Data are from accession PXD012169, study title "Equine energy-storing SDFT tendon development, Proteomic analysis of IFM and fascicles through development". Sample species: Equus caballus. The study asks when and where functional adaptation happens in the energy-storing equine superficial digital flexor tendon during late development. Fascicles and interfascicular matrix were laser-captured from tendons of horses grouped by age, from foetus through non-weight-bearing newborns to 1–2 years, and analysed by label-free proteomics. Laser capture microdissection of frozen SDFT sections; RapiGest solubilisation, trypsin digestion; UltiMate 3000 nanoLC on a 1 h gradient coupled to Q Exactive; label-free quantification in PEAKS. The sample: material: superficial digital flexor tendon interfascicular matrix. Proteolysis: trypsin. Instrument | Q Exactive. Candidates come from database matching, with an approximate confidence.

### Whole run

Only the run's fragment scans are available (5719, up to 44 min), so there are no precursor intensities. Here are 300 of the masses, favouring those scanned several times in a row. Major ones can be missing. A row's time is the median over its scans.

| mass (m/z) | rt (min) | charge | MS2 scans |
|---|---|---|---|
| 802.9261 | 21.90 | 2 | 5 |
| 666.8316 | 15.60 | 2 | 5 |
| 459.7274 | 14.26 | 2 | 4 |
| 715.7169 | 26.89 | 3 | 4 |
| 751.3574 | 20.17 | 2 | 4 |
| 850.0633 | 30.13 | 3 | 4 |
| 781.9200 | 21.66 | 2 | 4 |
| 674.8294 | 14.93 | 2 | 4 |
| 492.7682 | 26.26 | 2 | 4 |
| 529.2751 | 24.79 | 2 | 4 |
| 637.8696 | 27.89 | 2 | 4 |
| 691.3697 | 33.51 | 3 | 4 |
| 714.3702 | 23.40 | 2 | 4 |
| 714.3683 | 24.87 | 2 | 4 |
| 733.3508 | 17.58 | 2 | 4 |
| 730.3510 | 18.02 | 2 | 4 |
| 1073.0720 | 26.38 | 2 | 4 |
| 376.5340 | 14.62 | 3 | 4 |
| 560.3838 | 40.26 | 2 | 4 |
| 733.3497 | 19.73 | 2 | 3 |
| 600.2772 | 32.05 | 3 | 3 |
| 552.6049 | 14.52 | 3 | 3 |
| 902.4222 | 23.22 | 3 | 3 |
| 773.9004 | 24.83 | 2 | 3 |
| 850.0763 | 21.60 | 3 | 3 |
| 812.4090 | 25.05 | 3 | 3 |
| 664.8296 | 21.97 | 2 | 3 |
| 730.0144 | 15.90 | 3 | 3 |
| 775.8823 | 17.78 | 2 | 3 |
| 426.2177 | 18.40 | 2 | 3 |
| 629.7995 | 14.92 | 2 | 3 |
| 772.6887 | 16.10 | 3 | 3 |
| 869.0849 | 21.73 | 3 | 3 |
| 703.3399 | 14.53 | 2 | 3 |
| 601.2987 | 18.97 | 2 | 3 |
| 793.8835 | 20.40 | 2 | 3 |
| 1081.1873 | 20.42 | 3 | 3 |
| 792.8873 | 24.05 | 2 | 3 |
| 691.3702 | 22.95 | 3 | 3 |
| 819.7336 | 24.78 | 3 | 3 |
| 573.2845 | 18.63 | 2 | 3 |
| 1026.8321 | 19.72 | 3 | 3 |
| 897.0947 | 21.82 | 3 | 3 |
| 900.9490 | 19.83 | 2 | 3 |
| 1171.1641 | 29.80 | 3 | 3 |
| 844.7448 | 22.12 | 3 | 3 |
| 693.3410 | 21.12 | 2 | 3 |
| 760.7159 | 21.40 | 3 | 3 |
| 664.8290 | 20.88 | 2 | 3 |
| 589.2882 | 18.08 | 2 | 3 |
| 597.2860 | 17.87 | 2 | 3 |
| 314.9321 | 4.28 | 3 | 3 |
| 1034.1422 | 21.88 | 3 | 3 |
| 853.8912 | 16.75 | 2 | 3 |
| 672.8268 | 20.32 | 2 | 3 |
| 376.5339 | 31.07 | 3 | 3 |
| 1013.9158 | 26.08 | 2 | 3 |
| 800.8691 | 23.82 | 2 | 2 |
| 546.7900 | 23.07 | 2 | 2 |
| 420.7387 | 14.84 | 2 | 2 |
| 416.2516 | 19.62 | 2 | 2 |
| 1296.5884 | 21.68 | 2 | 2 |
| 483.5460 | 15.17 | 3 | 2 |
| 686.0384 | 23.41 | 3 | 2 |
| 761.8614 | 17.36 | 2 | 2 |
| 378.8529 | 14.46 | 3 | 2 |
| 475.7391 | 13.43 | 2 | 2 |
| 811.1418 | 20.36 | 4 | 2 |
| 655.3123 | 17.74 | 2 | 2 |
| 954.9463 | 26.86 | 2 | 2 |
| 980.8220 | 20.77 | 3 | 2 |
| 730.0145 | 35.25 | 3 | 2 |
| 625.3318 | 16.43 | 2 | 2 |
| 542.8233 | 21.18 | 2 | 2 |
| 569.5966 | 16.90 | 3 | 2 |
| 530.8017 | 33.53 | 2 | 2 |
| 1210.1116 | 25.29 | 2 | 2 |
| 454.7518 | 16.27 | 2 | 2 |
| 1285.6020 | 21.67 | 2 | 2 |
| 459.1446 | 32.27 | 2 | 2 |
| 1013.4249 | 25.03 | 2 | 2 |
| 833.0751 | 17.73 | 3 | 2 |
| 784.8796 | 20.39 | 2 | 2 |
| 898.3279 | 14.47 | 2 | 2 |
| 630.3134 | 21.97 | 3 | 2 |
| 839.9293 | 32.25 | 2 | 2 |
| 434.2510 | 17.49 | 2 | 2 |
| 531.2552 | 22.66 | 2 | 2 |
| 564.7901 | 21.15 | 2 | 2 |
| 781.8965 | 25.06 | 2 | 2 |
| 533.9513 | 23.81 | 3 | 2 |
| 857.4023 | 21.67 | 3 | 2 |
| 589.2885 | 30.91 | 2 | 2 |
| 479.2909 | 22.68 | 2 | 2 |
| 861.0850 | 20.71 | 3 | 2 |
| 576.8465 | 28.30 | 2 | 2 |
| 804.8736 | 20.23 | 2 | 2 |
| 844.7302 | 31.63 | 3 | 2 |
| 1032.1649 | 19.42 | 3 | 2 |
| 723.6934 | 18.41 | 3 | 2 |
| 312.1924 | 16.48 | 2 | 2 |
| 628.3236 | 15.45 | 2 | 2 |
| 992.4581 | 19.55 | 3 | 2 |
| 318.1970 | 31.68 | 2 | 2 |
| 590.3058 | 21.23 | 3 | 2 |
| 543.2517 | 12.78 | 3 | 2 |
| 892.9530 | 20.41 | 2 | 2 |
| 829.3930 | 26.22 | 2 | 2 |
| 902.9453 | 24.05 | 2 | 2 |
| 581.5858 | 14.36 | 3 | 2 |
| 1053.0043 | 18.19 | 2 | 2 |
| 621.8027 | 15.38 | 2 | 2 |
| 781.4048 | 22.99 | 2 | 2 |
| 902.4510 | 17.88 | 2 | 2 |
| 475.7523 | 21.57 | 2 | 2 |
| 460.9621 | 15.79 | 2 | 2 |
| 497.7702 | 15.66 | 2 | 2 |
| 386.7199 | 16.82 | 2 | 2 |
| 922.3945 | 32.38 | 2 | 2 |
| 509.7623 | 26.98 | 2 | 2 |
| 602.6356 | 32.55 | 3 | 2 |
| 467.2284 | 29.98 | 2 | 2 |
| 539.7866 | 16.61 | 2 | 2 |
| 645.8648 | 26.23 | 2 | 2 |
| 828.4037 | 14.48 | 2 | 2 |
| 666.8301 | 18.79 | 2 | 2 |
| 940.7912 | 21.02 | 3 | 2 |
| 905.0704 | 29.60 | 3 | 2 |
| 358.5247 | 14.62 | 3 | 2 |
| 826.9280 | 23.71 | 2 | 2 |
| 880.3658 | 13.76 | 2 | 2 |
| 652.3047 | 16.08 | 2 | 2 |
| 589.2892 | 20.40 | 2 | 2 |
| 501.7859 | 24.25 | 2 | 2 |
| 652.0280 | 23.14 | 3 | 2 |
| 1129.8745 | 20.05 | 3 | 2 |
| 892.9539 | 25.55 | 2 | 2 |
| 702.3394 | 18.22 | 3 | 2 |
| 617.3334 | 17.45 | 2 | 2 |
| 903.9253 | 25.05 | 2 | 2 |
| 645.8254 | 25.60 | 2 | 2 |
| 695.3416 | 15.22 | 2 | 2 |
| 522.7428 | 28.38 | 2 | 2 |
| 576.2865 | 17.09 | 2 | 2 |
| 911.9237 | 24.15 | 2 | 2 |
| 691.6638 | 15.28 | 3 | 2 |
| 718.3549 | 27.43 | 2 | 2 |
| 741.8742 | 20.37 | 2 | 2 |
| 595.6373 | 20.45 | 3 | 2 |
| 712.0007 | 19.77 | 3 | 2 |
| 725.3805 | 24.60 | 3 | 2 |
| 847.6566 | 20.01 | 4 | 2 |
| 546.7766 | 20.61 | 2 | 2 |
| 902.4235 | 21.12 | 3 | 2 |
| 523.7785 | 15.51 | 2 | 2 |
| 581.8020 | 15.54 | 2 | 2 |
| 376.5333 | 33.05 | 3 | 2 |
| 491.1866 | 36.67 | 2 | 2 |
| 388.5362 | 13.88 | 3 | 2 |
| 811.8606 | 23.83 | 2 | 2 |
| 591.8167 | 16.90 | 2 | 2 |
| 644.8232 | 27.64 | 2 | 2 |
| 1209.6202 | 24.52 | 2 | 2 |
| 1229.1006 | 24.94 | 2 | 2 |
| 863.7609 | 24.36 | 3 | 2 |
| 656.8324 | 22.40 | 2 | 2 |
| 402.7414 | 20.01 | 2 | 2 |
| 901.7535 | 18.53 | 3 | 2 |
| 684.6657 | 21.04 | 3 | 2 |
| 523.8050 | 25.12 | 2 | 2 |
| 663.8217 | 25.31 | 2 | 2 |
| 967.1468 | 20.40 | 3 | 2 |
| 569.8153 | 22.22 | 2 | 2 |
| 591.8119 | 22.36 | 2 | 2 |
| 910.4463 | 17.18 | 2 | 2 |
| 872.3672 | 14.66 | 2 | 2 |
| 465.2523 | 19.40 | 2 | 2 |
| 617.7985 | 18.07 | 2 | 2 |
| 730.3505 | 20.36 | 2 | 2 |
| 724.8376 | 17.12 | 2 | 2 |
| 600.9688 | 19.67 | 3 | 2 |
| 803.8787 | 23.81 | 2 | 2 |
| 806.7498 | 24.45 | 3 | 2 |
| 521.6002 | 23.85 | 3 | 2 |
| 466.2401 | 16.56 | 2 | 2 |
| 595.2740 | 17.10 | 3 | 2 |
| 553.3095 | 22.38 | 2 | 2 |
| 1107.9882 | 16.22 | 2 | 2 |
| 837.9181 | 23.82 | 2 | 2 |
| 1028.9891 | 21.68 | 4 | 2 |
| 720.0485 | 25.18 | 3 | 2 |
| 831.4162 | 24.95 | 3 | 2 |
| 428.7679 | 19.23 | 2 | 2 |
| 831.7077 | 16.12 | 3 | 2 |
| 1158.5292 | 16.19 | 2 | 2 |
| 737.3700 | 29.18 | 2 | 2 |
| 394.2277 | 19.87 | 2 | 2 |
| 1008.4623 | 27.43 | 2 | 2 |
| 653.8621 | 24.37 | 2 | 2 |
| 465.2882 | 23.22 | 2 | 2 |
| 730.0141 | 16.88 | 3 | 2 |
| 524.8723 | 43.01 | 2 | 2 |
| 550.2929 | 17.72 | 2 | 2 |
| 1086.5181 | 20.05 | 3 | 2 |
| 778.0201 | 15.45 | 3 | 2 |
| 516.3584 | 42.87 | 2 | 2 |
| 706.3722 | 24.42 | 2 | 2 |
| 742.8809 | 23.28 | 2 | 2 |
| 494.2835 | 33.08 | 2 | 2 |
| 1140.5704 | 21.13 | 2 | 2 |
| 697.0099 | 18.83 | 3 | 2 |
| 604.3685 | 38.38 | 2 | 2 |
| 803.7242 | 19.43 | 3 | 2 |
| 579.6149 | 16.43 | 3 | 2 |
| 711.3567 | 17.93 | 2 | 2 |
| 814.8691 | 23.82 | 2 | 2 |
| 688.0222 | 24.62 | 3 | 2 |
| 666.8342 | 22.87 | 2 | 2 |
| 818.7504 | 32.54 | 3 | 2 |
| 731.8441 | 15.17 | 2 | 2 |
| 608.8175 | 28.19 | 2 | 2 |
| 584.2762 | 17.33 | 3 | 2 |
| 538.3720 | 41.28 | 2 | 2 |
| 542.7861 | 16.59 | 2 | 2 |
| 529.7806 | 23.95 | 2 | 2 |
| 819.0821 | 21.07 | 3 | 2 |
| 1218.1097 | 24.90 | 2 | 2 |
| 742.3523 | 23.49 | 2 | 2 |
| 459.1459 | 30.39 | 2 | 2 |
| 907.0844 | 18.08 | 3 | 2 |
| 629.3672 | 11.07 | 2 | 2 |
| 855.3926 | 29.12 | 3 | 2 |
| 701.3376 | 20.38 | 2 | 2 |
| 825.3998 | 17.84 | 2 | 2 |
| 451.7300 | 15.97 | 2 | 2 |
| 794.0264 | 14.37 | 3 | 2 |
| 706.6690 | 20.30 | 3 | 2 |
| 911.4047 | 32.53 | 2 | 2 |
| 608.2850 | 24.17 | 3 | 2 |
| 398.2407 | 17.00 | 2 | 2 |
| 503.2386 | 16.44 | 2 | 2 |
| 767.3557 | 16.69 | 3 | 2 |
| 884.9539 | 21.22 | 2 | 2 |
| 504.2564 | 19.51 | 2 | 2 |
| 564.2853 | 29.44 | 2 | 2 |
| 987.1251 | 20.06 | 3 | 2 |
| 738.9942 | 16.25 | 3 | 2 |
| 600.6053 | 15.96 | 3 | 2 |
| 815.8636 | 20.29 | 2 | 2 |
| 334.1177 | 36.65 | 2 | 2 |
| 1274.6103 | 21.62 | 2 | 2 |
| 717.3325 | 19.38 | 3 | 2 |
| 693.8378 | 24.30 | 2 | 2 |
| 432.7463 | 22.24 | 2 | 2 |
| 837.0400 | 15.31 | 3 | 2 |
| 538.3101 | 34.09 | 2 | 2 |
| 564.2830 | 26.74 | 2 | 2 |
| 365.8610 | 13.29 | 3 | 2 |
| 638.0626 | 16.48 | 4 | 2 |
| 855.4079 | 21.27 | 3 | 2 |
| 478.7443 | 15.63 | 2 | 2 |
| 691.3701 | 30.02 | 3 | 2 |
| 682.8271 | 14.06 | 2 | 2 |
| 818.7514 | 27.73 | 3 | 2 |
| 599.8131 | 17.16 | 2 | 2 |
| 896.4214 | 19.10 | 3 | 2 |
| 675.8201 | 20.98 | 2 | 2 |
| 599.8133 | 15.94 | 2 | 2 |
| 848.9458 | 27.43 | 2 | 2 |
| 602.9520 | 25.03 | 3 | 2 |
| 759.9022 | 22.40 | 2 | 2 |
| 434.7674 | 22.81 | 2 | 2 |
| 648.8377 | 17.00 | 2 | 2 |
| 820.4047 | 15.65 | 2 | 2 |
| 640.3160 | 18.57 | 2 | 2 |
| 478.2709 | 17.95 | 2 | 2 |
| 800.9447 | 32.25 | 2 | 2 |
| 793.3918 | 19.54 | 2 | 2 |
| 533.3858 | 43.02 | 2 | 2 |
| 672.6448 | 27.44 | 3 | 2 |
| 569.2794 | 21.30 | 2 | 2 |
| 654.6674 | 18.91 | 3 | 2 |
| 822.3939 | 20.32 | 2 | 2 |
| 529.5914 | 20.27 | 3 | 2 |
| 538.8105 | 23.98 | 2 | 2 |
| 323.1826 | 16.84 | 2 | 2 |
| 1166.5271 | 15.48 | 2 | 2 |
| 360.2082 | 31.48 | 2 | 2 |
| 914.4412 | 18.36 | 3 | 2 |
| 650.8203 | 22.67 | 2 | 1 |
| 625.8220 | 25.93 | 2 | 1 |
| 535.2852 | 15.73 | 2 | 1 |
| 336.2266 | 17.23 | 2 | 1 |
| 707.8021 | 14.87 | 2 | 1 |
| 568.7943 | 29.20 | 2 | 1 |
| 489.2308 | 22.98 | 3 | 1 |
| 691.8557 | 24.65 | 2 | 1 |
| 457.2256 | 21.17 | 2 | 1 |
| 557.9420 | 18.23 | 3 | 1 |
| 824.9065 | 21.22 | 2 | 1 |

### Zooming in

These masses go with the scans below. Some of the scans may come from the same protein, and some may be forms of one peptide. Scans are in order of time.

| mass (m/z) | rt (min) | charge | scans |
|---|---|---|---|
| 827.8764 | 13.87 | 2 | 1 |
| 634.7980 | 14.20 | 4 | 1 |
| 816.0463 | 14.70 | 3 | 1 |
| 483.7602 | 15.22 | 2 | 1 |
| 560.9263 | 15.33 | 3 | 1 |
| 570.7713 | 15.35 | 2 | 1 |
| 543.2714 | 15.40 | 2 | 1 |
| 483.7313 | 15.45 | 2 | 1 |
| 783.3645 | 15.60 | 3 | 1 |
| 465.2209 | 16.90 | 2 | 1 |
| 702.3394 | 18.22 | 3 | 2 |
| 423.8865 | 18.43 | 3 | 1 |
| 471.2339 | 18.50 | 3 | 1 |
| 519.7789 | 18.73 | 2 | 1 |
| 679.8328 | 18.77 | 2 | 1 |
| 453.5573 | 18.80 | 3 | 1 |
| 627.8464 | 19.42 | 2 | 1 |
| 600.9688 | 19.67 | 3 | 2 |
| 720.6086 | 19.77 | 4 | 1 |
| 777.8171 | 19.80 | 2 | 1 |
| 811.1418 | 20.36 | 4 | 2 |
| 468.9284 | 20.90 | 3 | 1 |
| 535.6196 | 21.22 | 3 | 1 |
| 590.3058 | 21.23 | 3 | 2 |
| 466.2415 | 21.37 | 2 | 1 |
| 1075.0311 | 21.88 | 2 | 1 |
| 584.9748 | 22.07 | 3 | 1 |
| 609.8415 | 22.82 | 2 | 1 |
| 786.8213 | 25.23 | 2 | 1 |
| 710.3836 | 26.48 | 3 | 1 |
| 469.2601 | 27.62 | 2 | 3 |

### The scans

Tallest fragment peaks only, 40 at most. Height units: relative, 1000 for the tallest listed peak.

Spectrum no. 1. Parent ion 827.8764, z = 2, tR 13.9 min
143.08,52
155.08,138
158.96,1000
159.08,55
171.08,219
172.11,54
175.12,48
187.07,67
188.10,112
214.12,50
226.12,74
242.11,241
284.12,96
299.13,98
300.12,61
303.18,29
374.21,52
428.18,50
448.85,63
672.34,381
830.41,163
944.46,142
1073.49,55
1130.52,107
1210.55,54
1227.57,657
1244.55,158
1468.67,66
Rank 1: GEP(ox)GAPGENGTP(ox)GQAGAR
Probability: 70%
Source protein: Collagen type I alpha 2 chain (COL1A2, F6RTI8), if the peptide is right
Annotation: 143.08 [int. P(ox)G-CO], 155.08 [int. PG], 159.08 [a2], 171.08 [int. P(ox)G], 175.12 [y1], 187.07 [b2], 226.12 [int. GAP], 242.11 [int. P(ox)GA], 284.12 [int. PGE], 299.13 [int. P(ox)GQ], 300.12 [b3], 303.18 [y3], 374.21 [y4], 428.18 [b5], 672.34 [y7], 830.41 [y9], 944.46 [y10], 1073.49 [y11], 1130.52 [y12], 1210.55 [y13-NH3], 1227.57 [y13], 1468.67 [y16]

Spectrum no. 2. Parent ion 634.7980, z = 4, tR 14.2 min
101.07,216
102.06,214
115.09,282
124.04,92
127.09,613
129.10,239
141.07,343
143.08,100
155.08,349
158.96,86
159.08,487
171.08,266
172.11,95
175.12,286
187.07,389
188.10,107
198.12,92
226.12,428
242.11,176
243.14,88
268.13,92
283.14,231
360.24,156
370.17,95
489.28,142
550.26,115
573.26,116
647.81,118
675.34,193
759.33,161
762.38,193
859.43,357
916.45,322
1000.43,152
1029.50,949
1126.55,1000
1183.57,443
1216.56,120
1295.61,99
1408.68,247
Rank 1: GESGNKGEP(ox)GAAGPQGPP(ox)GPSGEEGKR
Probability: 70%
Source protein: Collagen type I alpha 2 chain (COL1A2, F6RTI8), if the peptide is right
Annotation: 101.07 [Imm-Q], 102.06 [Imm-E], 115.09 [int. AA-CO], 127.09 [int. GP-CO], 143.08 [int. AA], 155.08 [int. GP], 159.08 [a2], 171.08 [int. P(ox)G], 172.11 [y3-NH3(2+)], 175.12 [y1], 187.07 [b2], 198.12 [int. PQ-CO], 226.12 [int. PQ], 242.11 [int. P(ox)GA], 243.14 [int. NK], 268.13 [int. GPP(ox)], 283.14 [int. GPQ], 360.24 [y3], 370.17 [int. P(ox)GAAG], 489.28 [y4], 550.26 [int. PQGPP(ox)G], 573.26 [b6], 647.81 [y13-NH3(2+)], 675.34 [y6], 759.33 [b8], 762.38 [y7], 859.43 [y8], 916.45 [y9], 1000.43 [b11], 1029.50 [y10], 1126.55 [y11], 1183.57 [y12], 1408.68 [y14]

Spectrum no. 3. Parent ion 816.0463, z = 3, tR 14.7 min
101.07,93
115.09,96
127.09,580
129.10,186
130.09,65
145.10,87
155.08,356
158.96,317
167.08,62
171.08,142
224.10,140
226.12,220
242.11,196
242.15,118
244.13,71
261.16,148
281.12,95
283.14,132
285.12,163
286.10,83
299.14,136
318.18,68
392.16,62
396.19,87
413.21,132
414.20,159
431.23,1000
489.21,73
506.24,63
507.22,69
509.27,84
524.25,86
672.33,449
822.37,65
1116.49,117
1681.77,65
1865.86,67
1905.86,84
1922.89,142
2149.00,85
Rank 1: GPSGPQGPSGP(ox)P(ox)GPKGNSGEP(ox)GAP(ox)GNK
Probability: 35%
Alternative assignments: GPSGPQGPSGPP(ox)GP(ox)KGNSGEP(ox)GAP(ox)GNK [35%]
Source protein: Collagen type I alpha 1 chain (COL1A1, A0A9L0RB71), if the peptide is right
Annotation under the best match: 101.07 [Imm-Q], 127.09 [a2], 129.10 [y1-H2O], 130.09 [y1-NH3], 155.08 [b2], 171.08 [int. GP(ox)], 224.10 [b3-H2O], 226.12 [int. PQ], 242.11 [b3], 244.13 [y2-NH3], 261.16 [y2], 281.12 [b4-H2O], 283.14 [int. GPQ], 285.12 [int. P(ox)GN], 299.14 [b4], 318.18 [y3], 396.19 [b5], 413.21 [y4-H2O], 414.20 [y4-NH3], 431.23 [y4], 506.24 [b6-H2O], 507.22 [b6-NH3], 509.27 [int. P(ox)P(ox)GPK], 524.25 [b6], 672.33 [y7], 822.37 [b10], 1116.49 [y12], 1681.77 [y18], 1865.86 [y20], 1905.86 [y21-NH3], 1922.89 [y21]

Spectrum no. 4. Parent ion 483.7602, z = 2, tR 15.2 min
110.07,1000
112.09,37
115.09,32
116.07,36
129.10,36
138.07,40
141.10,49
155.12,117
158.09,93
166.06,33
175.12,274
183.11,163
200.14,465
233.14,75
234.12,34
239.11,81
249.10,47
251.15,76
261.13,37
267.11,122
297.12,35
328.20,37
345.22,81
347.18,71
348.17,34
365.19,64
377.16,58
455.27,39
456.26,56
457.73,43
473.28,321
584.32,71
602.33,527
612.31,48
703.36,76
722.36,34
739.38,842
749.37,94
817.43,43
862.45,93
Rank 1: NLHEQGLR
Probability: 99%
Source protein: Collagen alpha-2(VI) chain (COL6A2, A0A9L0T114)
Annotation: 110.07 [Imm-H], 112.09 [Imm-R-NH3], 158.09 [y1-NH3], 175.12 [y1], 200.14 [a2], 239.11 [int. HE-CO], 249.10 [int. HE-H2O], 251.15 [int. LH], 267.11 [int. HE], 328.20 [y3-NH3], 345.22 [y3], 347.18 [b3-H2O], 348.17 [b3-NH3], 365.19 [b3], 455.27 [y4-H2O], 456.26 [y4-NH3], 473.28 [y4], 584.32 [y5-H2O], 602.33 [y5], 722.36 [y6-NH3], 739.38 [y6]

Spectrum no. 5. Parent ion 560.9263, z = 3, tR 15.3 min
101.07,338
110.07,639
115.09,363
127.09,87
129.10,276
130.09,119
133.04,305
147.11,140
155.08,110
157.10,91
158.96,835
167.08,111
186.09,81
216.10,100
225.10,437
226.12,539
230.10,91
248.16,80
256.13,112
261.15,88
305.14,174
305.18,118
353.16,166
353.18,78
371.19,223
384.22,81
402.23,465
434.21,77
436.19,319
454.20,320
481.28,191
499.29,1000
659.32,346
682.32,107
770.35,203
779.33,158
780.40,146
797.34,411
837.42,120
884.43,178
Rank 1: HSQTIDDPQC(cam)PPGTK
Probability: 99%
Source protein: Collagen type IV alpha 1 chain (COL4A1, A0A9L0SYP8)
Annotation: 101.07 [Imm-Q], 110.07 [Imm-H], 127.09 [int. PG-CO], 129.10 [y1-H2O], 130.09 [y1-NH3], 133.04 [Imm-C(cam)], 147.11 [y1], 155.08 [int. PG], 216.10 [int. SQ], 225.10 [b2], 226.12 [int. PQ], 248.16 [y2], 256.13 [int. PGT], 305.18 [y3], 353.16 [b3], 353.18 [int. PPGT], 384.22 [y4-H2O], 402.23 [y4], 434.21 [y8-NH3(2+)], 436.19 [b4-H2O], 454.20 [b4], 481.28 [y5-H2O], 499.29 [y5], 659.32 [y6], 682.32 [b6], 770.35 [y7-NH3], 779.33 [b7-H2O], 797.34 [b7], 884.43 [y8]

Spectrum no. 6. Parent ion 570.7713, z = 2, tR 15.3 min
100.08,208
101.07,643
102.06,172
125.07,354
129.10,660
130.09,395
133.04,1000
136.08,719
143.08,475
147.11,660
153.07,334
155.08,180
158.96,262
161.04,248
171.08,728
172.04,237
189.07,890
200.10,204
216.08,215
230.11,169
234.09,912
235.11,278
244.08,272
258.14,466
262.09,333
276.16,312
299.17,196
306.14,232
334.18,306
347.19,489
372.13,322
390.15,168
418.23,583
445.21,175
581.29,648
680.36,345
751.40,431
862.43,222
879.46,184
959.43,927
Rank 1: C(cam)TQAVYAAEK
Probability: 99%
Source protein: Cysteine and glycine-rich protein 1 (CSRP1, A0A9L0TIP7)
Annotation: 101.07 [Imm-Q], 102.06 [Imm-E], 129.10 [y1-H2O], 130.09 [y1-NH3], 133.04 [a1], 136.08 [Imm-Y], 143.08 [int. AA], 147.11 [y1], 200.10 [int. QA], 230.11 [int. TQ], 234.09 [a2], 235.11 [int. YA], 244.08 [b2-H2O], 258.14 [y2-H2O], 262.09 [b2], 276.16 [y2], 299.17 [int. QAV], 306.14 [int. YAA], 334.18 [int. AVY], 347.19 [y3], 372.13 [b3-H2O], 390.15 [b3], 418.23 [y4], 581.29 [y5], 680.36 [y6], 751.40 [y7], 862.43 [y8-NH3], 879.46 [y8]

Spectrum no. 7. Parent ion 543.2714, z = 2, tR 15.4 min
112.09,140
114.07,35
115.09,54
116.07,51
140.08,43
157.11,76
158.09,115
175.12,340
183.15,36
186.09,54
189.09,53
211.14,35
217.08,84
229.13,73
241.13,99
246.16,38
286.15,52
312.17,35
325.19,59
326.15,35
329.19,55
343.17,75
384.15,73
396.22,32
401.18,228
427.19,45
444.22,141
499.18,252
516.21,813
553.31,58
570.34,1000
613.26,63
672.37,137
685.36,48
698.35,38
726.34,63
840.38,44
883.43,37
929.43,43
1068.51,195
Rank 1: REDDPLNAR
Probability: 99%
Source protein: Collagen alpha-2(VI) chain (COL6A2, A0A9L0T114)
Annotation: 112.09 [Imm-R-NH3], 157.11 [y1-H2O], 158.09 [y1-NH3], 175.12 [y1], 183.15 [int. PL-CO], 186.09 [int. NA], 211.14 [int. PL], 229.13 [y2-NH3], 246.16 [y2], 286.15 [b2], 325.19 [int. PLN], 343.17 [y3-NH3], 384.15 [b3-NH3], 396.22 [int. PLNA], 401.18 [b3], 499.18 [b4-NH3], 516.21 [b4], 553.31 [y5-NH3], 570.34 [y5], 613.26 [b5], 685.36 [y6], 698.35 [a6], 726.34 [b6], 840.38 [b7], 929.43 [y8]

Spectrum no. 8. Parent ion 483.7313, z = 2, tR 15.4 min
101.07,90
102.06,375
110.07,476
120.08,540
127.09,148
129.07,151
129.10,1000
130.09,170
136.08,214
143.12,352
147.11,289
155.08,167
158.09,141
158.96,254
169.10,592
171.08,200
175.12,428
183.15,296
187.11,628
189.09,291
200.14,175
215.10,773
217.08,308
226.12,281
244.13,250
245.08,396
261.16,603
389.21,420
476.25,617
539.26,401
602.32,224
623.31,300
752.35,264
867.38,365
Rank 1: VDEFSGANK
Probability: 99%
Source protein: Thioredoxin (TXN, O97508)
Annotation: 101.07 [int. GA-CO], 102.06 [Imm-E], 120.08 [Imm-F], 129.07 [int. GA], 129.10 [y1-H2O], 130.09 [y1-NH3], 147.11 [y1], 187.11 [a2], 215.10 [b2], 217.08 [int. DE-CO], 244.13 [y2-NH3], 245.08 [int. DE], 261.16 [y2], 389.21 [y4], 476.25 [y5], 623.31 [y6], 752.35 [y7], 867.38 [y8]

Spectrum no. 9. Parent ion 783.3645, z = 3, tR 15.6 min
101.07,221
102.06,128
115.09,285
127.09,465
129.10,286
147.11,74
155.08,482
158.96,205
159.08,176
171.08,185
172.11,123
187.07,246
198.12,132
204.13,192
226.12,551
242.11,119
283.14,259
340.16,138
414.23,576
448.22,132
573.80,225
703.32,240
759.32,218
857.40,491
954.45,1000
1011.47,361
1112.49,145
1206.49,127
Rank 1: GESGNKGEPGAAGPQGPPGPSGEEGK
Probability: 90%
Source protein: Collagen type I alpha 2 chain (COL1A2, F6RTI8)
Annotation: 101.07 [Imm-Q], 102.06 [Imm-E], 127.09 [int. PG-CO], 129.10 [y1-H2O], 147.11 [y1], 155.08 [int. PG], 159.08 [a2], 187.07 [b2], 198.12 [int. PQ-CO], 204.13 [y2], 226.12 [int. PQ], 242.11 [int. GPS], 283.14 [int. GPQ], 340.16 [int. GPQG], 703.32 [y7], 759.32 [b8], 857.40 [y9], 954.45 [y10], 1011.47 [y11], 1112.49 [b13]

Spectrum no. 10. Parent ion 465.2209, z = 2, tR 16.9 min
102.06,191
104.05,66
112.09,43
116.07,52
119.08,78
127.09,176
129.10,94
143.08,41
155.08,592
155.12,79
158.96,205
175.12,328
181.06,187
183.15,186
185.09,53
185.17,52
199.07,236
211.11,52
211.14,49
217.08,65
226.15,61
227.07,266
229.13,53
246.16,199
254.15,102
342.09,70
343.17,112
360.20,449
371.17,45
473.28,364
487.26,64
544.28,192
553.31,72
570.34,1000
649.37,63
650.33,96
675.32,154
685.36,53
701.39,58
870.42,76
Against scan 7, this peptide measures about 156.10 Da lighter. Shared peaks include scan 7's y1, y2, y5 and y6.
Rank 1: EDDPLNAR
Probability: 99%
Source protein: Collagen alpha-2(VI) chain (COL6A2, A0A9L0T114)
Annotation: 102.06 [a1], 112.09 [Imm-R-NH3], 175.12 [y1], 183.15 [int. PL-CO], 211.14 [int. PL], 217.08 [a2], 227.07 [b2-H2O], 229.13 [y2-NH3], 246.16 [y2], 342.09 [b3-H2O], 343.17 [y3-NH3], 360.20 [y3], 473.28 [y4], 553.31 [y5-NH3], 570.34 [y5], 685.36 [y6]

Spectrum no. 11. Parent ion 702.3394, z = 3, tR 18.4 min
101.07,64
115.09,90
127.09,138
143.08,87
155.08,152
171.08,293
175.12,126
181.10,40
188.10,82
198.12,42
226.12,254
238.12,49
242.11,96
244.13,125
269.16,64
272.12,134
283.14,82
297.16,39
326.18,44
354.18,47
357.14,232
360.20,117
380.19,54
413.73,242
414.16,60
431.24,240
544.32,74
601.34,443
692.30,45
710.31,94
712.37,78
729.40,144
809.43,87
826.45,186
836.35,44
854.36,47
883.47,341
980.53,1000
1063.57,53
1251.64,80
Rank 1: GSP(ox)GADGPAGAP(ox)GTPGPQGIAGQR
Probability: 25%
Source protein: Collagen type I alpha 1 chain (COL1A1, A0A9L0RB71), if the peptide is right
Annotation: 101.07 [Imm-Q], 127.09 [int. GP-CO], 143.08 [int. P(ox)G-CO], 155.08 [int. GP], 171.08 [int. P(ox)G], 175.12 [y1], 198.12 [int. PQ-CO], 226.12 [int. PQ], 242.11 [int. P(ox)GA], 272.12 [int. P(ox)GT], 283.14 [int. GPQ], 297.16 [int. PAGA], 357.14 [int. P(ox)GAD], 360.20 [y3], 380.19 [int. PGPQ], 413.73 [y8(2+)], 414.16 [int. P(ox)GADG], 431.24 [y4], 544.32 [y5], 601.34 [y6], 712.37 [y7-NH3], 729.40 [y7], 809.43 [y8-NH3], 826.45 [y8], 836.35 [b11-H2O], 854.36 [b11], 883.47 [y9], 980.53 [y10], 1063.57 [y11-H2O], 1251.64 [y13]

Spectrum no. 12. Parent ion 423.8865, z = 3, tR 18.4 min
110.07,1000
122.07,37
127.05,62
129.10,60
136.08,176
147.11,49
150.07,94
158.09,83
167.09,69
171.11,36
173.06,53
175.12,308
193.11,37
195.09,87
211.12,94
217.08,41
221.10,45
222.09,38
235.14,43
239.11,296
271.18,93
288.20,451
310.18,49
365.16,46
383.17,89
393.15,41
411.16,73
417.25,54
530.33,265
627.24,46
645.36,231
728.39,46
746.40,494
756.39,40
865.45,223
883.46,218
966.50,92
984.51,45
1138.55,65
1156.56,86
Rank 1: IGDTHTDIELR
Probability: 99%
Source protein: Collagen alpha-1(XIV) chain (COL14A1, A0A9L0RD15)
Annotation: 110.07 [Imm-H], 158.09 [y1-NH3], 171.11 [b2], 173.06 [int. GD], 175.12 [y1], 211.12 [int. TH-CO], 217.08 [int. DT], 221.10 [int. TH-H2O], 239.11 [int. TH], 271.18 [y2-NH3], 288.20 [y2], 411.16 [int. GDTH], 417.25 [y3], 530.33 [y4], 645.36 [y5], 728.39 [y6-H2O], 746.40 [y6], 865.45 [y7-H2O], 883.46 [y7], 966.50 [y8-H2O], 984.51 [y8], 1138.55 [y10-H2O], 1156.56 [y10]

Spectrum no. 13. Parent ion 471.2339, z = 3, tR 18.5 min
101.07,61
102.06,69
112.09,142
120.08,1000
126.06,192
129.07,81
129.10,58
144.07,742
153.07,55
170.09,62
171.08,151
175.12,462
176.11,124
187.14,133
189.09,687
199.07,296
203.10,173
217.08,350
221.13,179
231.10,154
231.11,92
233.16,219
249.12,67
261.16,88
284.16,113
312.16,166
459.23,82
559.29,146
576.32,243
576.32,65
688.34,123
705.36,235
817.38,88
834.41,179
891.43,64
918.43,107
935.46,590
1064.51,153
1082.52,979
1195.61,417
Rank 1: DTLFTEESGTRR
Probability: 99%
Source protein: Collagen alpha-1(XIV) chain (COL14A1, A0A9L0RD15)
Annotation: 102.06 [Imm-E], 112.09 [Imm-R-NH3], 120.08 [Imm-F], 175.12 [y1], 189.09 [a2], 199.07 [b2-H2O], 203.10 [int. TE-CO], 217.08 [b2], 221.13 [int. FT-CO], 231.10 [int. TE], 231.11 [int. FT-H2O], 233.16 [int. LF-CO], 249.12 [int. FT], 261.16 [int. LF], 312.16 [b3-H2O], 459.23 [b4-H2O], 559.29 [y5-NH3], 576.32 [y5], 688.34 [y6-NH3], 705.36 [y6], 817.38 [y7-NH3], 834.41 [y7], 918.43 [y8-NH3], 935.46 [y8], 1064.51 [y9-H2O], 1082.52 [y9], 1195.61 [y10]

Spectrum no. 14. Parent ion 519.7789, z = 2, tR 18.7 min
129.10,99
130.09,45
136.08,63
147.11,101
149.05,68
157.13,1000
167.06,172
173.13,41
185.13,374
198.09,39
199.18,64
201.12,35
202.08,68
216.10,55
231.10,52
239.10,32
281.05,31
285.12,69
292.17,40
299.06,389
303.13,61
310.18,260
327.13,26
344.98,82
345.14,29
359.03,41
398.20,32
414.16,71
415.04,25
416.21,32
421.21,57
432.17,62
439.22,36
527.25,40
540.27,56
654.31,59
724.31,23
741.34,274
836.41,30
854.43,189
Rank 1: ALLSNTEYK
Probability: 99%
Source protein: Collagen alpha-1(XIV) chain (COL14A1, A0A9L0RD15)
Annotation: 129.10 [y1-H2O], 130.09 [y1-NH3], 136.08 [Imm-Y], 147.11 [y1], 157.13 [a2], 173.13 [int. LS-CO], 185.13 [b2], 198.09 [int. NT-H2O], 201.12 [int. LS], 202.08 [int. SN], 216.10 [int. NT], 231.10 [int. TE], 285.12 [int. SNT-H2O], 292.17 [y2-H2O], 303.13 [int. SNT], 310.18 [y2], 327.13 [int. NTE-H2O], 345.14 [int. NTE], 416.21 [int. LSNT], 421.21 [y3-H2O], 432.17 [int. SNTE], 439.22 [y3], 540.27 [y4], 654.31 [y5], 724.31 [y6-NH3], 741.34 [y6], 836.41 [y7-H2O], 854.43 [y7]

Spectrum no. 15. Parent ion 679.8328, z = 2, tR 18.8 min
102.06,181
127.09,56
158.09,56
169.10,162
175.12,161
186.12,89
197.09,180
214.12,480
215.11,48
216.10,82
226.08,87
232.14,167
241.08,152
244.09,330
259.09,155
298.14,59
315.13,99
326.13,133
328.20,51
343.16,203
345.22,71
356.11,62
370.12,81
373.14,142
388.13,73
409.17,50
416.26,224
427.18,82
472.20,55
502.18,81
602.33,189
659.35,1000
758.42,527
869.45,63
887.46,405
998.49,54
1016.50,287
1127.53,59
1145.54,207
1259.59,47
Rank 1: VNEEEVGGEALGR
Probability: 99%
Source protein: Hemoglobin subunit beta (HBB, P02062) (or a close relative)
Annotation: 102.06 [Imm-E], 158.09 [y1-NH3], 175.12 [y1], 186.12 [a2], 197.09 [b2-NH3], 214.12 [b2], 215.11 [y2-NH3], 216.10 [int. NE-CO], 226.08 [int. NE-H2O], 232.14 [y2], 241.08 [int. EE-H2O], 244.09 [int. NE], 259.09 [int. EE], 315.13 [int. GGEA], 326.13 [b3-NH3], 328.20 [y3-NH3], 343.16 [b3], 345.22 [y3], 370.12 [int. EEE-H2O], 373.14 [int. NEE], 388.13 [int. EEE], 416.26 [y4], 472.20 [b4], 502.18 [int. NEEE], 602.33 [y6], 659.35 [y7], 758.42 [y8], 869.45 [y9-H2O], 887.46 [y9], 998.49 [y10-H2O], 1016.50 [y10], 1127.53 [b11], 1145.54 [y11], 1259.59 [y12]

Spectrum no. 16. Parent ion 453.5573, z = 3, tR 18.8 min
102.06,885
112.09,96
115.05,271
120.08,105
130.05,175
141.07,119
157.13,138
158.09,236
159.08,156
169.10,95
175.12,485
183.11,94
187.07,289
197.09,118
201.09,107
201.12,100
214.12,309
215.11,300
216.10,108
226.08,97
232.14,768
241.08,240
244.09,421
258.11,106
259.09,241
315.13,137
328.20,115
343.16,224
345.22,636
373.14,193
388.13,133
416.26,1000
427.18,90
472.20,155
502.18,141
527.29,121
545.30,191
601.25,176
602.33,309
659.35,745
Same neutral mass as scan 15, in a different charge state and at about the same time. Recurring here: scan 15's b3, b4, y1, y2, y3, y4, y6 and y7.
Rank 1: VNEEEVGGEALGR
Probability: 99%
Source protein: Hemoglobin subunit beta (HBB, P02062) (or a close relative)
Annotation: 102.06 [Imm-E], 112.09 [Imm-R-NH3], 115.05 [int. GG], 158.09 [y1-NH3], 159.08 [int. GE-CO], 175.12 [y1], 187.07 [int. GE], 197.09 [b2-NH3], 201.09 [int. EA], 214.12 [b2], 215.11 [y2-NH3], 216.10 [int. NE-CO], 226.08 [int. NE-H2O], 232.14 [y2], 241.08 [int. EE-H2O], 244.09 [int. NE], 258.11 [int. GEA], 259.09 [int. EE], 315.13 [int. GGEA], 328.20 [y3-NH3], 343.16 [b3], 345.22 [y3], 373.14 [int. NEE], 388.13 [int. EEE], 416.26 [y4], 472.20 [b4], 502.18 [int. NEEE], 527.29 [y5-H2O], 545.30 [y5], 601.25 [b5], 602.33 [y6], 659.35 [y7]

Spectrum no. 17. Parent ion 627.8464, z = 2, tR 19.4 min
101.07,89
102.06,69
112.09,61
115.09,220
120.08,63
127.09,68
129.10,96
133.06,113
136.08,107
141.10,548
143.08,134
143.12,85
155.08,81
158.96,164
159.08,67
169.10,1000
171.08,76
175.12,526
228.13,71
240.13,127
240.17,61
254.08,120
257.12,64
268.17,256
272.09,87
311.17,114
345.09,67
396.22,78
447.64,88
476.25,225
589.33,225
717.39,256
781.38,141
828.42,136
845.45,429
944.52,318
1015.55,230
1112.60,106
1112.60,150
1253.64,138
Rank 1: AAPAVQQLSVDR
Probability: 99%
Source protein: Nidogen 2 (NID2, F6VYL1)
Annotation: 101.07 [Imm-Q], 112.09 [Imm-R-NH3], 115.09 [a2], 141.10 [int. AP-CO], 143.08 [b2], 169.10 [int. AP], 175.12 [y1], 228.13 [int. VQ], 240.13 [b3], 257.12 [int. QQ], 268.17 [int. PAV], 311.17 [b4], 396.22 [int. PAVQ], 476.25 [y4], 589.33 [y5], 717.39 [y6], 828.42 [y7-NH3], 845.45 [y7], 944.52 [y8], 1015.55 [y9], 1112.60 [y10]

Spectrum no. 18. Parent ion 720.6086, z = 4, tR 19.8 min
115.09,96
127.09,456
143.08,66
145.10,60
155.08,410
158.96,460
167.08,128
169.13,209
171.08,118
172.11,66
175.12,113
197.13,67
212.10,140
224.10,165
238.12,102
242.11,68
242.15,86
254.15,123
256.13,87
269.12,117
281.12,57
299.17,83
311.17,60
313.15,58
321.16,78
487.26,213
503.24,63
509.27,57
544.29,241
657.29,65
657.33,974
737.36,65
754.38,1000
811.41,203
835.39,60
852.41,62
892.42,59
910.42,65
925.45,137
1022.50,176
Rank 1: GP(ox)KGENGPVGPTGPVGAAGPSGPNGPP(ox)GPAGSR
Probability: 30%
Source protein: Collagen type I alpha 2 chain (COL1A2, F6RTI8), if the peptide is right
Annotation: 127.09 [int. GP-CO], 143.08 [a2], 155.08 [int. GP], 169.13 [int. PV-CO], 171.08 [b2], 175.12 [y1], 197.13 [int. PV], 212.10 [int. PN], 224.10 [int. GPS-H2O], 238.12 [int. GPT-H2O], 242.11 [int. GPS], 242.15 [int. P(ox)K], 254.15 [int. GPV], 256.13 [int. GPT], 269.12 [int. NGP], 299.17 [b3], 311.17 [int. GPVG], 313.15 [int. GPTG], 487.26 [y5], 503.24 [y11-NH3(2+)], 509.27 [int. PVGPTG], 544.29 [y6], 657.33 [y7], 737.36 [y8-NH3], 754.38 [y8], 811.41 [y9], 835.39 [b9-NH3], 852.41 [b9], 892.42 [b10-NH3], 925.45 [y10], 1022.50 [y11]

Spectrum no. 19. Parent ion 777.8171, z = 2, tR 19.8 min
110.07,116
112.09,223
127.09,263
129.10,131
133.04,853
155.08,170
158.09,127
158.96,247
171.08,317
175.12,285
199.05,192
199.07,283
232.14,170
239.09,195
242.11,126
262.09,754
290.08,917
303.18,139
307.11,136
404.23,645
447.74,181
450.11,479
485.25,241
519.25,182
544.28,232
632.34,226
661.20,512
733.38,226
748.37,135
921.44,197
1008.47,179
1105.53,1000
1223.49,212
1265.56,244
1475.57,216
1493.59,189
Rank 1: C(cam)EC(cam)PSGMTLDATGR
Probability: 90%
Source protein: Fibrillin-1 (FBN1, F7CKI7)
Annotation: 112.09 [Imm-R-NH3], 133.04 [a1], 158.09 [y1-NH3], 175.12 [y1], 232.14 [y2], 242.11 [int. PSG], 262.09 [a2], 290.08 [b2], 404.23 [y4], 450.11 [b3], 519.25 [y5], 632.34 [y6], 733.38 [y7], 921.44 [y9], 1008.47 [y10], 1105.53 [y11], 1265.56 [y12]

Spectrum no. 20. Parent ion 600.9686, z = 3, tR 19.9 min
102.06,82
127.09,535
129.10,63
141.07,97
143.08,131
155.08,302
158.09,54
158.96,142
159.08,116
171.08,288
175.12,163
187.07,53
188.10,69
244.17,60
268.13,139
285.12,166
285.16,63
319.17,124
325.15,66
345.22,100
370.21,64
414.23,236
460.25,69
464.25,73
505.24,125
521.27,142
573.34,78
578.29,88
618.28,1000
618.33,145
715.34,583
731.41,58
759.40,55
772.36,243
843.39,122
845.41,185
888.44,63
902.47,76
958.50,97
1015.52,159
Rank 1: GPP(ox)GPVGPP(ox)GLAGPP(ox)GESGR
Probability: 65%
Source protein: Collagen type I alpha 1 chain (COL1A1, A0A9L0RB71), if the peptide is right
Annotation: 102.06 [Imm-E], 127.09 [a2], 143.08 [int. P(ox)G-CO], 155.08 [b2], 158.09 [y1-NH3], 159.08 [int. GE-CO], 171.08 [int. P(ox)G], 175.12 [y1], 187.07 [int. GE], 268.13 [b3], 319.17 [y3], 325.15 [b4], 464.25 [int. PP(ox)GPV], 505.24 [y5], 521.27 [b6], 578.29 [b7], 618.28 [y6], 715.34 [y7], 772.36 [y8], 843.39 [y9], 845.41 [b10], 958.50 [b11]

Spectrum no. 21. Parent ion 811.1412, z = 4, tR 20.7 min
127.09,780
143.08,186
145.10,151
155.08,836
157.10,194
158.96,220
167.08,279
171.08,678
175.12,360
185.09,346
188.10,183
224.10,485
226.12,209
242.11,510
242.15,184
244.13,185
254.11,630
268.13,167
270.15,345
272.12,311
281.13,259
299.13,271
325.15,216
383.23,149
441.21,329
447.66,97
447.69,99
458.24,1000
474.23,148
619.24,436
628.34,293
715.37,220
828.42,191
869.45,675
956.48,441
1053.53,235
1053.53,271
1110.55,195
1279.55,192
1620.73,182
Rank 1: GPSGP(ox)P(ox)GPDGNKGEP(ox)GVLGAP(ox)GTAGPSGPSGLPGER
Probability: 15%
Alternative assignments: GPSGPP(ox)GP(ox)DGNKGEP(ox)GVLGAP(ox)GTAGPSGPSGLPGER [15%]
Source protein: Collagen type I alpha 2 chain (COL1A2, F6RTI8), if the peptide is right
Annotation under the best match: 127.09 [a2], 143.08 [int. GP(ox)-CO], 155.08 [b2], 157.10 [int. GV], 167.08 [int. PS-H2O], 171.08 [int. GP(ox)], 175.12 [y1], 185.09 [int. PS], 224.10 [b3-H2O], 226.12 [int. AGP], 242.11 [b3], 242.15 [int. LGA], 254.11 [int. P(ox)GT-H2O], 268.13 [int. P(ox)GP], 270.15 [int. P(ox)GV], 272.12 [int. P(ox)GT], 281.13 [b4-H2O], 299.13 [b4], 383.23 [int. P(ox)GVL], 441.21 [y4-NH3], 458.24 [y4], 628.34 [y6], 715.37 [y7], 869.45 [y9], 956.48 [y10], 1053.53 [y11], 1110.55 [y12], 1279.55 [b14]

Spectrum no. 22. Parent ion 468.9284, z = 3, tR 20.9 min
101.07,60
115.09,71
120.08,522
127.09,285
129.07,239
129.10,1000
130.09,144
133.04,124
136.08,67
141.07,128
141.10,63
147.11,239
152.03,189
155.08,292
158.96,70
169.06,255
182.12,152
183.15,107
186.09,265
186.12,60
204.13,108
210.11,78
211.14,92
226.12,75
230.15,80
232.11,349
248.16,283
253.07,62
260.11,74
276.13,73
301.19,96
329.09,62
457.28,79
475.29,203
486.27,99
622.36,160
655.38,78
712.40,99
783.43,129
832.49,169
Rank 1: GQC(cam)VKPLFGAVTK
Probability: 99%
Source protein: Fibrillin-1 (FBN1, F7CKI7)
Annotation: 101.07 [Imm-Q], 120.08 [Imm-F], 129.10 [y1-H2O], 130.09 [y1-NH3], 133.04 [Imm-C(cam)], 147.11 [y1], 169.06 [b2-NH3], 186.09 [b2], 230.15 [y2-H2O], 248.16 [y2], 276.13 [int. FGA], 329.09 [b3-NH3], 457.28 [y5-H2O], 475.29 [y5], 486.27 [int. PLFGA], 622.36 [y6], 832.49 [y8]

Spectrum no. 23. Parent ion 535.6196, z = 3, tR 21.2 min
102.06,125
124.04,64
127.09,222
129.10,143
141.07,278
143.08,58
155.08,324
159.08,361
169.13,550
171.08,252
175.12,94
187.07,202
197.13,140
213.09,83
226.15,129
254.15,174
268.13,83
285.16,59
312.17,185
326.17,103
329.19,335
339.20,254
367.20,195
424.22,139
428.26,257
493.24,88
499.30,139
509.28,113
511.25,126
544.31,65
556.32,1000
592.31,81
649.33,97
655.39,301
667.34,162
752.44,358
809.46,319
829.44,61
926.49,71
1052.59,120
Rank 1: GEP(ox)GPVGSVGPVGAVGPR
Probability: 65%
Source protein: Collagen type I alpha 2 chain (COL1A2, F6RTI8), if the peptide is right
Annotation: 102.06 [Imm-E], 127.09 [int. GP-CO], 143.08 [int. P(ox)G-CO], 155.08 [int. GP], 159.08 [a2], 169.13 [int. PV-CO], 171.08 [int. P(ox)G], 175.12 [y1], 187.07 [b2], 197.13 [int. PV], 254.15 [int. GPV], 268.13 [int. P(ox)GP], 285.16 [int. GAVG], 312.17 [y3-NH3], 329.19 [y3], 367.20 [int. P(ox)GPV], 424.22 [int. P(ox)GPVG], 428.26 [y4], 499.30 [y5], 511.25 [int. P(ox)GPVGS], 556.32 [y6], 655.39 [y7], 752.44 [y8], 809.46 [y9], 1052.59 [y12]

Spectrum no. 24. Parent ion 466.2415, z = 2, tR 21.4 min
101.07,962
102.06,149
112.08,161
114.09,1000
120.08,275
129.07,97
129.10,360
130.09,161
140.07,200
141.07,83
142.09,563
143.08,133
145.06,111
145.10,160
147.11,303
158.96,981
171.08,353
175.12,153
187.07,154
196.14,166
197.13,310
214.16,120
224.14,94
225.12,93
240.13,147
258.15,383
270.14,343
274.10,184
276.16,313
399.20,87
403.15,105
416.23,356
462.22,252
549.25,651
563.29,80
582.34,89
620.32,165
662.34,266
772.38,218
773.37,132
Rank 1: (ac)-VQLSGEEK
Probability: 99%
Source protein: Hemoglobin subunit beta (HBB, P02062) (or a close relative)
Annotation: 101.07 [Imm-Q], 102.06 [Imm-E], 114.09 [a1], 129.10 [y1-H2O], 130.09 [y1-NH3], 142.09 [b1], 145.06 [int. SG], 147.11 [y1], 187.07 [int. GE], 258.15 [y2-H2O], 270.14 [b2], 274.10 [int. SGE], 276.16 [y2], 403.15 [int. SGEE], 462.22 [y4], 549.25 [y5], 662.34 [y6], 772.38 [y7-H2O], 773.37 [y7-NH3]

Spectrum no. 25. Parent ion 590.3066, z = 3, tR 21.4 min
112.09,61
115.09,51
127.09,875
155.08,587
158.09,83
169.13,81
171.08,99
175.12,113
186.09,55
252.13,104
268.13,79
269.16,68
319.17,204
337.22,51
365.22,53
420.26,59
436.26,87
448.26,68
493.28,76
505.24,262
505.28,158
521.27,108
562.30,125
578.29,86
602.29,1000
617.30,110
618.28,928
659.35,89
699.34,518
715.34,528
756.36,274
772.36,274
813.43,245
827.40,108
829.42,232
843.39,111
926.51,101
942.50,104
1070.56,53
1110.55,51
Rank 1: GPPGPVGPP(ox)GLAGPPGESGR
Probability: 50%
Alternative assignments: GPPGPVGPPGLAGPP(ox)GESGR [20%]
Source protein: Collagen type I alpha 1 chain (COL1A1, A0A9L0RB71), if the peptide is right
Annotation under the best match: 112.09 [Imm-R-NH3], 127.09 [a2], 155.08 [b2], 158.09 [y1-NH3], 171.08 [int. P(ox)G], 175.12 [y1], 252.13 [b3], 268.13 [int. GPP(ox)], 319.17 [y3], 448.26 [int. PPGPV], 505.24 [y5], 505.28 [b6], 521.27 [int. PVGPP(ox)G], 562.30 [b7], 602.29 [y6], 659.35 [b8], 699.34 [y7], 756.36 [y8], 827.40 [y9], 829.42 [b10], 942.50 [b11], 1070.56 [b13], 1110.55 [y12]

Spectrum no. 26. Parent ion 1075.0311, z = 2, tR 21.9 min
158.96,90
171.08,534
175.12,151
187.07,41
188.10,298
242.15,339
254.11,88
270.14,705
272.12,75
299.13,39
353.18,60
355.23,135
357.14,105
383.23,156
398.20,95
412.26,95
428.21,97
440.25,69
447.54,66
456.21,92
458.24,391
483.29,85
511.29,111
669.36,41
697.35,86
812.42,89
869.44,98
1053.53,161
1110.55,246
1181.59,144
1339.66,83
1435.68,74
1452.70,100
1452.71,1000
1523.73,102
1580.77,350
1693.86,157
Rank 1: GEP(ox)GVLGAP(ox)GTAGPSGPSGLPGER
Probability: 70%
Source protein: Collagen type I alpha 2 chain (COL1A2, F6RTI8), if the peptide is right
Annotation: 171.08 [int. P(ox)G], 175.12 [y1], 187.07 [b2], 242.15 [int. LGA], 270.14 [int. P(ox)GV], 272.12 [a3], 299.13 [int. GAP(ox)G], 357.14 [b4], 383.23 [int. P(ox)GVL], 428.21 [a5], 440.25 [int. P(ox)GVLG], 456.21 [b5], 458.24 [y4], 511.29 [int. P(ox)GVLGA], 669.36 [a8], 697.35 [b8], 812.42 [y8], 869.44 [y9], 1053.53 [y11], 1110.55 [y12], 1181.59 [y13], 1339.66 [y15], 1435.68 [y16-NH3], 1452.71 [y16], 1523.73 [y17], 1580.77 [y18], 1693.86 [y19]

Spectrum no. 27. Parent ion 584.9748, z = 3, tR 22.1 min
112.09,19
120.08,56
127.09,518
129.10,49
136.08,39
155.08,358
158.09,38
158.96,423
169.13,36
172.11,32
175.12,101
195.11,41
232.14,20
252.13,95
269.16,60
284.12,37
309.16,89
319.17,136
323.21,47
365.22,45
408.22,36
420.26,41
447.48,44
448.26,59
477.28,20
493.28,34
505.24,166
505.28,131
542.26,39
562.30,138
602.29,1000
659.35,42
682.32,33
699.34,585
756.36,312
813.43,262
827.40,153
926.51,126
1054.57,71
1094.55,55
Rank 1: GPPGPVGPPGLAGPPGESGR
Probability: 99%
Source protein: Collagen type I alpha 1 chain (COL1A1, A0A9L0RB71)
Annotation: 112.09 [Imm-R-NH3], 127.09 [a2], 155.08 [b2], 158.09 [y1-NH3], 175.12 [y1], 195.11 [int. PP], 232.14 [y2], 252.13 [b3], 284.12 [int. PGE], 309.16 [b4], 319.17 [y3], 365.22 [int. PPGL], 408.22 [int. PGPVG], 448.26 [int. PPGPV], 477.28 [a6], 493.28 [int. PPGLAG], 505.24 [y5], 505.28 [b6], 562.30 [b7], 602.29 [y6], 659.35 [b8], 682.32 [y7-NH3], 699.34 [y7], 756.36 [y8], 813.43 [b10], 827.40 [y9], 926.51 [b11], 1054.57 [b13], 1094.55 [y12]

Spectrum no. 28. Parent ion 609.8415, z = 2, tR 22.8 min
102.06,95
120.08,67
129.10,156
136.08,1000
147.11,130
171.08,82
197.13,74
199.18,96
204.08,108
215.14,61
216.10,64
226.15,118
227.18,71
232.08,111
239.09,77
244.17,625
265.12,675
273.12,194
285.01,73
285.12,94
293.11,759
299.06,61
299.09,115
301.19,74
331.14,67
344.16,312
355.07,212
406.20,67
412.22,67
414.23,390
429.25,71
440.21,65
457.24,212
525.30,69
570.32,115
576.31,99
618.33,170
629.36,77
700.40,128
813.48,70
Rank 1: YEILASNAIPK
Probability: 99%
Source protein: Myosin-11 (MYH11, A0A9L0S090)
Annotation: 102.06 [Imm-E], 129.10 [y1-H2O], 136.08 [Imm-Y], 147.11 [y1], 199.18 [int. IL-CO], 226.15 [y2-H2O], 227.18 [int. IL], 244.17 [y2], 265.12 [a2], 273.12 [int. ASN], 293.11 [b2], 344.16 [int. ASNA], 406.20 [b3], 525.30 [y5-NH3], 629.36 [y6], 700.40 [y7], 813.48 [y8]

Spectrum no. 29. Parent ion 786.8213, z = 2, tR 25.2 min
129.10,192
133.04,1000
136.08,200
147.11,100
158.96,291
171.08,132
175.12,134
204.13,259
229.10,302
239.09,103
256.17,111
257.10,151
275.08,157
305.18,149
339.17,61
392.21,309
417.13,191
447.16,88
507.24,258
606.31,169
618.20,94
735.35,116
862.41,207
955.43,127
Rank 1: C(pyrocam)IC(cam)NSGYEVDSTGK
Probability: 75%
Source protein: Fibrillin-1 (FBN1, F7CKI7), if the peptide is right
Annotation: 129.10 [y1-H2O], 133.04 [Imm-C(cam)], 136.08 [Imm-Y], 147.11 [y1], 204.13 [y2], 229.10 [a2], 239.09 [b2-H2O], 257.10 [b2], 275.08 [int. C(cam)N], 305.18 [y3], 392.21 [y4], 417.13 [b3], 507.24 [y5], 606.31 [y6], 618.20 [b5], 735.35 [y7], 955.43 [y9]

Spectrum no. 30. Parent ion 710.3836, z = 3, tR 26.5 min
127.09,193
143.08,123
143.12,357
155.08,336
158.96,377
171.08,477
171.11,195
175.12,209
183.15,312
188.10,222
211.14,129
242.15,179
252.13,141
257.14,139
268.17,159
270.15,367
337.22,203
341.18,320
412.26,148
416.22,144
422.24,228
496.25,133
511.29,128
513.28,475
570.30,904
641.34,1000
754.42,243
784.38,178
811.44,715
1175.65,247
Rank 1: GLP(ox)GVAGSLGEPGPLGIAGPP(ox)GAR
Probability: 35%
Source protein: Collagen type I alpha 2 chain (COL1A2, F6RTI8), if the peptide is right
Annotation: 127.09 [int. PG-CO], 143.08 [int. P(ox)G-CO], 143.12 [a2], 155.08 [int. PG], 171.08 [int. P(ox)G], 171.11 [b2], 175.12 [y1], 183.15 [int. PL-CO], 211.14 [int. PL], 242.15 [int. GIA], 252.13 [int. PGP], 257.14 [y5(2+)], 268.17 [int. GPL], 270.15 [int. P(ox)GV], 341.18 [b4], 416.22 [y4], 422.24 [b5-H2O], 496.25 [y5-NH3], 511.29 [b6], 513.28 [y5], 570.30 [y6], 641.34 [y7], 754.42 [y8], 811.44 [y9], 1175.65 [y13]

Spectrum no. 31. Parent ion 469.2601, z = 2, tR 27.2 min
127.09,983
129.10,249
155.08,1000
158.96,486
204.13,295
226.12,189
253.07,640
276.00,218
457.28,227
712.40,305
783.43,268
Rank 1: GPAGPTGPVGK
Probability: 90%
Source protein: Collagen type I alpha 2 chain (COL1A2, F6RTI8)
Annotation: 127.09 [a2], 129.10 [y1-H2O], 155.08 [b2], 204.13 [y2], 226.12 [b3], 457.28 [y5], 712.40 [y8], 783.43 [y9]

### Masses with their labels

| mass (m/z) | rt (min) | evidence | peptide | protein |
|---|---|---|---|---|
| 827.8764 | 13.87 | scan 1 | GEP(ox)GAPGENGTP(ox)GQAGAR (uncertain) | COL1A2, if the peptide is right |
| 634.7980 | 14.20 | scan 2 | GESGNKGEP(ox)GAAGPQGPP(ox)GPSGEEGKR (uncertain) | COL1A2, if the peptide is right |
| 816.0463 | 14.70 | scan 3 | GPSGPQGPSGP(ox)P(ox)GPKGNSGEP(ox)GAP(ox)GNK (only a guess) | COL1A1, if the peptide is right |
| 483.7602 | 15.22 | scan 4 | NLHEQGLR | COL6A2 |
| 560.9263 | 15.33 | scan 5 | HSQTIDDPQC(cam)PPGTK | COL4A1 |
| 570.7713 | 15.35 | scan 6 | C(cam)TQAVYAAEK | CSRP1 |
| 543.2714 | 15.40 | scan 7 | REDDPLNAR | COL6A2 |
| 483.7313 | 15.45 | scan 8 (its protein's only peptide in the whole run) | VDEFSGANK | TXN (rests on one peptide) |
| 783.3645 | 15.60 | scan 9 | GESGNKGEPGAAGPQGPPGPSGEEGK | COL1A2 |
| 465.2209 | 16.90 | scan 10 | EDDPLNAR | COL6A2 |
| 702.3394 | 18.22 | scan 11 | GSP(ox)GADGPAGAP(ox)GTPGPQGIAGQR (only a guess) | COL1A1, if the peptide is right |
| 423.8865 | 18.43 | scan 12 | IGDTHTDIELR | COL14A1 |
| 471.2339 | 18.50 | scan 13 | DTLFTEESGTRR | COL14A1 |
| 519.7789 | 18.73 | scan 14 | ALLSNTEYK | COL14A1 |
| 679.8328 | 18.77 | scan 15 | VNEEEVGGEALGR | HBB (or a close relative) |
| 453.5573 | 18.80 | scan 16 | VNEEEVGGEALGR | HBB (or a close relative) |
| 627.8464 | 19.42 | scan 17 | AAPAVQQLSVDR | NID2 |
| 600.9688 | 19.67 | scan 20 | GPP(ox)GPVGPP(ox)GLAGPP(ox)GESGR (uncertain) | COL1A1, if the peptide is right |
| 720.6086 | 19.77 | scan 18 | GP(ox)KGENGPVGPTGPVGAAGPSGPNGPP(ox)GPAGSR (only a guess) | COL1A2, if the peptide is right |
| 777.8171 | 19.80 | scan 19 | C(cam)EC(cam)PSGMTLDATGR | FBN1 |
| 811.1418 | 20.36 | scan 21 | GPSGP(ox)P(ox)GPDGNKGEP(ox)GVLGAP(ox)GTAGPSGPSGLPGER (only a guess) | COL1A2, if the peptide is right |
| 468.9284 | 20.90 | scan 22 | GQC(cam)VKPLFGAVTK | FBN1 |
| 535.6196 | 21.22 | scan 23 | GEP(ox)GPVGSVGPVGAVGPR (uncertain) | COL1A2, if the peptide is right |
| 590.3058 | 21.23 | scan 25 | GPPGPVGPP(ox)GLAGPPGESGR (uncertain) | COL1A1, if the peptide is right |
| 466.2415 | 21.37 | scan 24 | (ac)-VQLSGEEK | HBB (or a close relative) |
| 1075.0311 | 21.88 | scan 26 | GEP(ox)GVLGAP(ox)GTAGPSGPSGLPGER (uncertain) | COL1A2, if the peptide is right |
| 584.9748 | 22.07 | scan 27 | GPPGPVGPPGLAGPPGESGR | COL1A1 |
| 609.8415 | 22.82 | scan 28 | YEILASNAIPK | MYH11 |
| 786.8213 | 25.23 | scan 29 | C(pyrocam)IC(cam)NSGYEVDSTGK (uncertain) | FBN1, if the peptide is right |
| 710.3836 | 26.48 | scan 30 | GLP(ox)GVAGSLGEPGPLGIAGPP(ox)GAR (only a guess) | COL1A2, if the peptide is right |
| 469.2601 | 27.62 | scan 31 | GPAGPTGPVGK | COL1A2 |

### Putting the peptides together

- Scans 4, 7 and 10: 3 peptides of Collagen alpha-2(VI) chain (COL6A2, A0A9L0T114). These scans cover residues 190-197 and 863-871 of its 1014 residues.
- Scans 9 and 31: 2 peptides of Collagen type I alpha 2 chain (COL1A2, F6RTI8). These scans cover residues 353-378 and 1052-1062 of its 1364 residues. Scans 1, 2, 18, 21, 23, 26 and 30 may belong here too.
- Scans 12, 13 and 14: 3 peptides of Collagen alpha-1(XIV) chain (COL14A1, A0A9L0RD15). These scans cover residues 492-502, 797-805 and 1121-1132 of its 1796 residues.
- Scans 15, 16 and 24: 2 peptides of Hemoglobin subunit beta (HBB, P02062). These scans cover residues 1-8 and 18-30 of its 146 residues.
- Scans 19 and 22: 2 peptides of Fibrillin-1 (FBN1, F7CKI7). These scans cover residues 668-680 and 938-951 of its 2874 residues. Scan 29 may belong here too.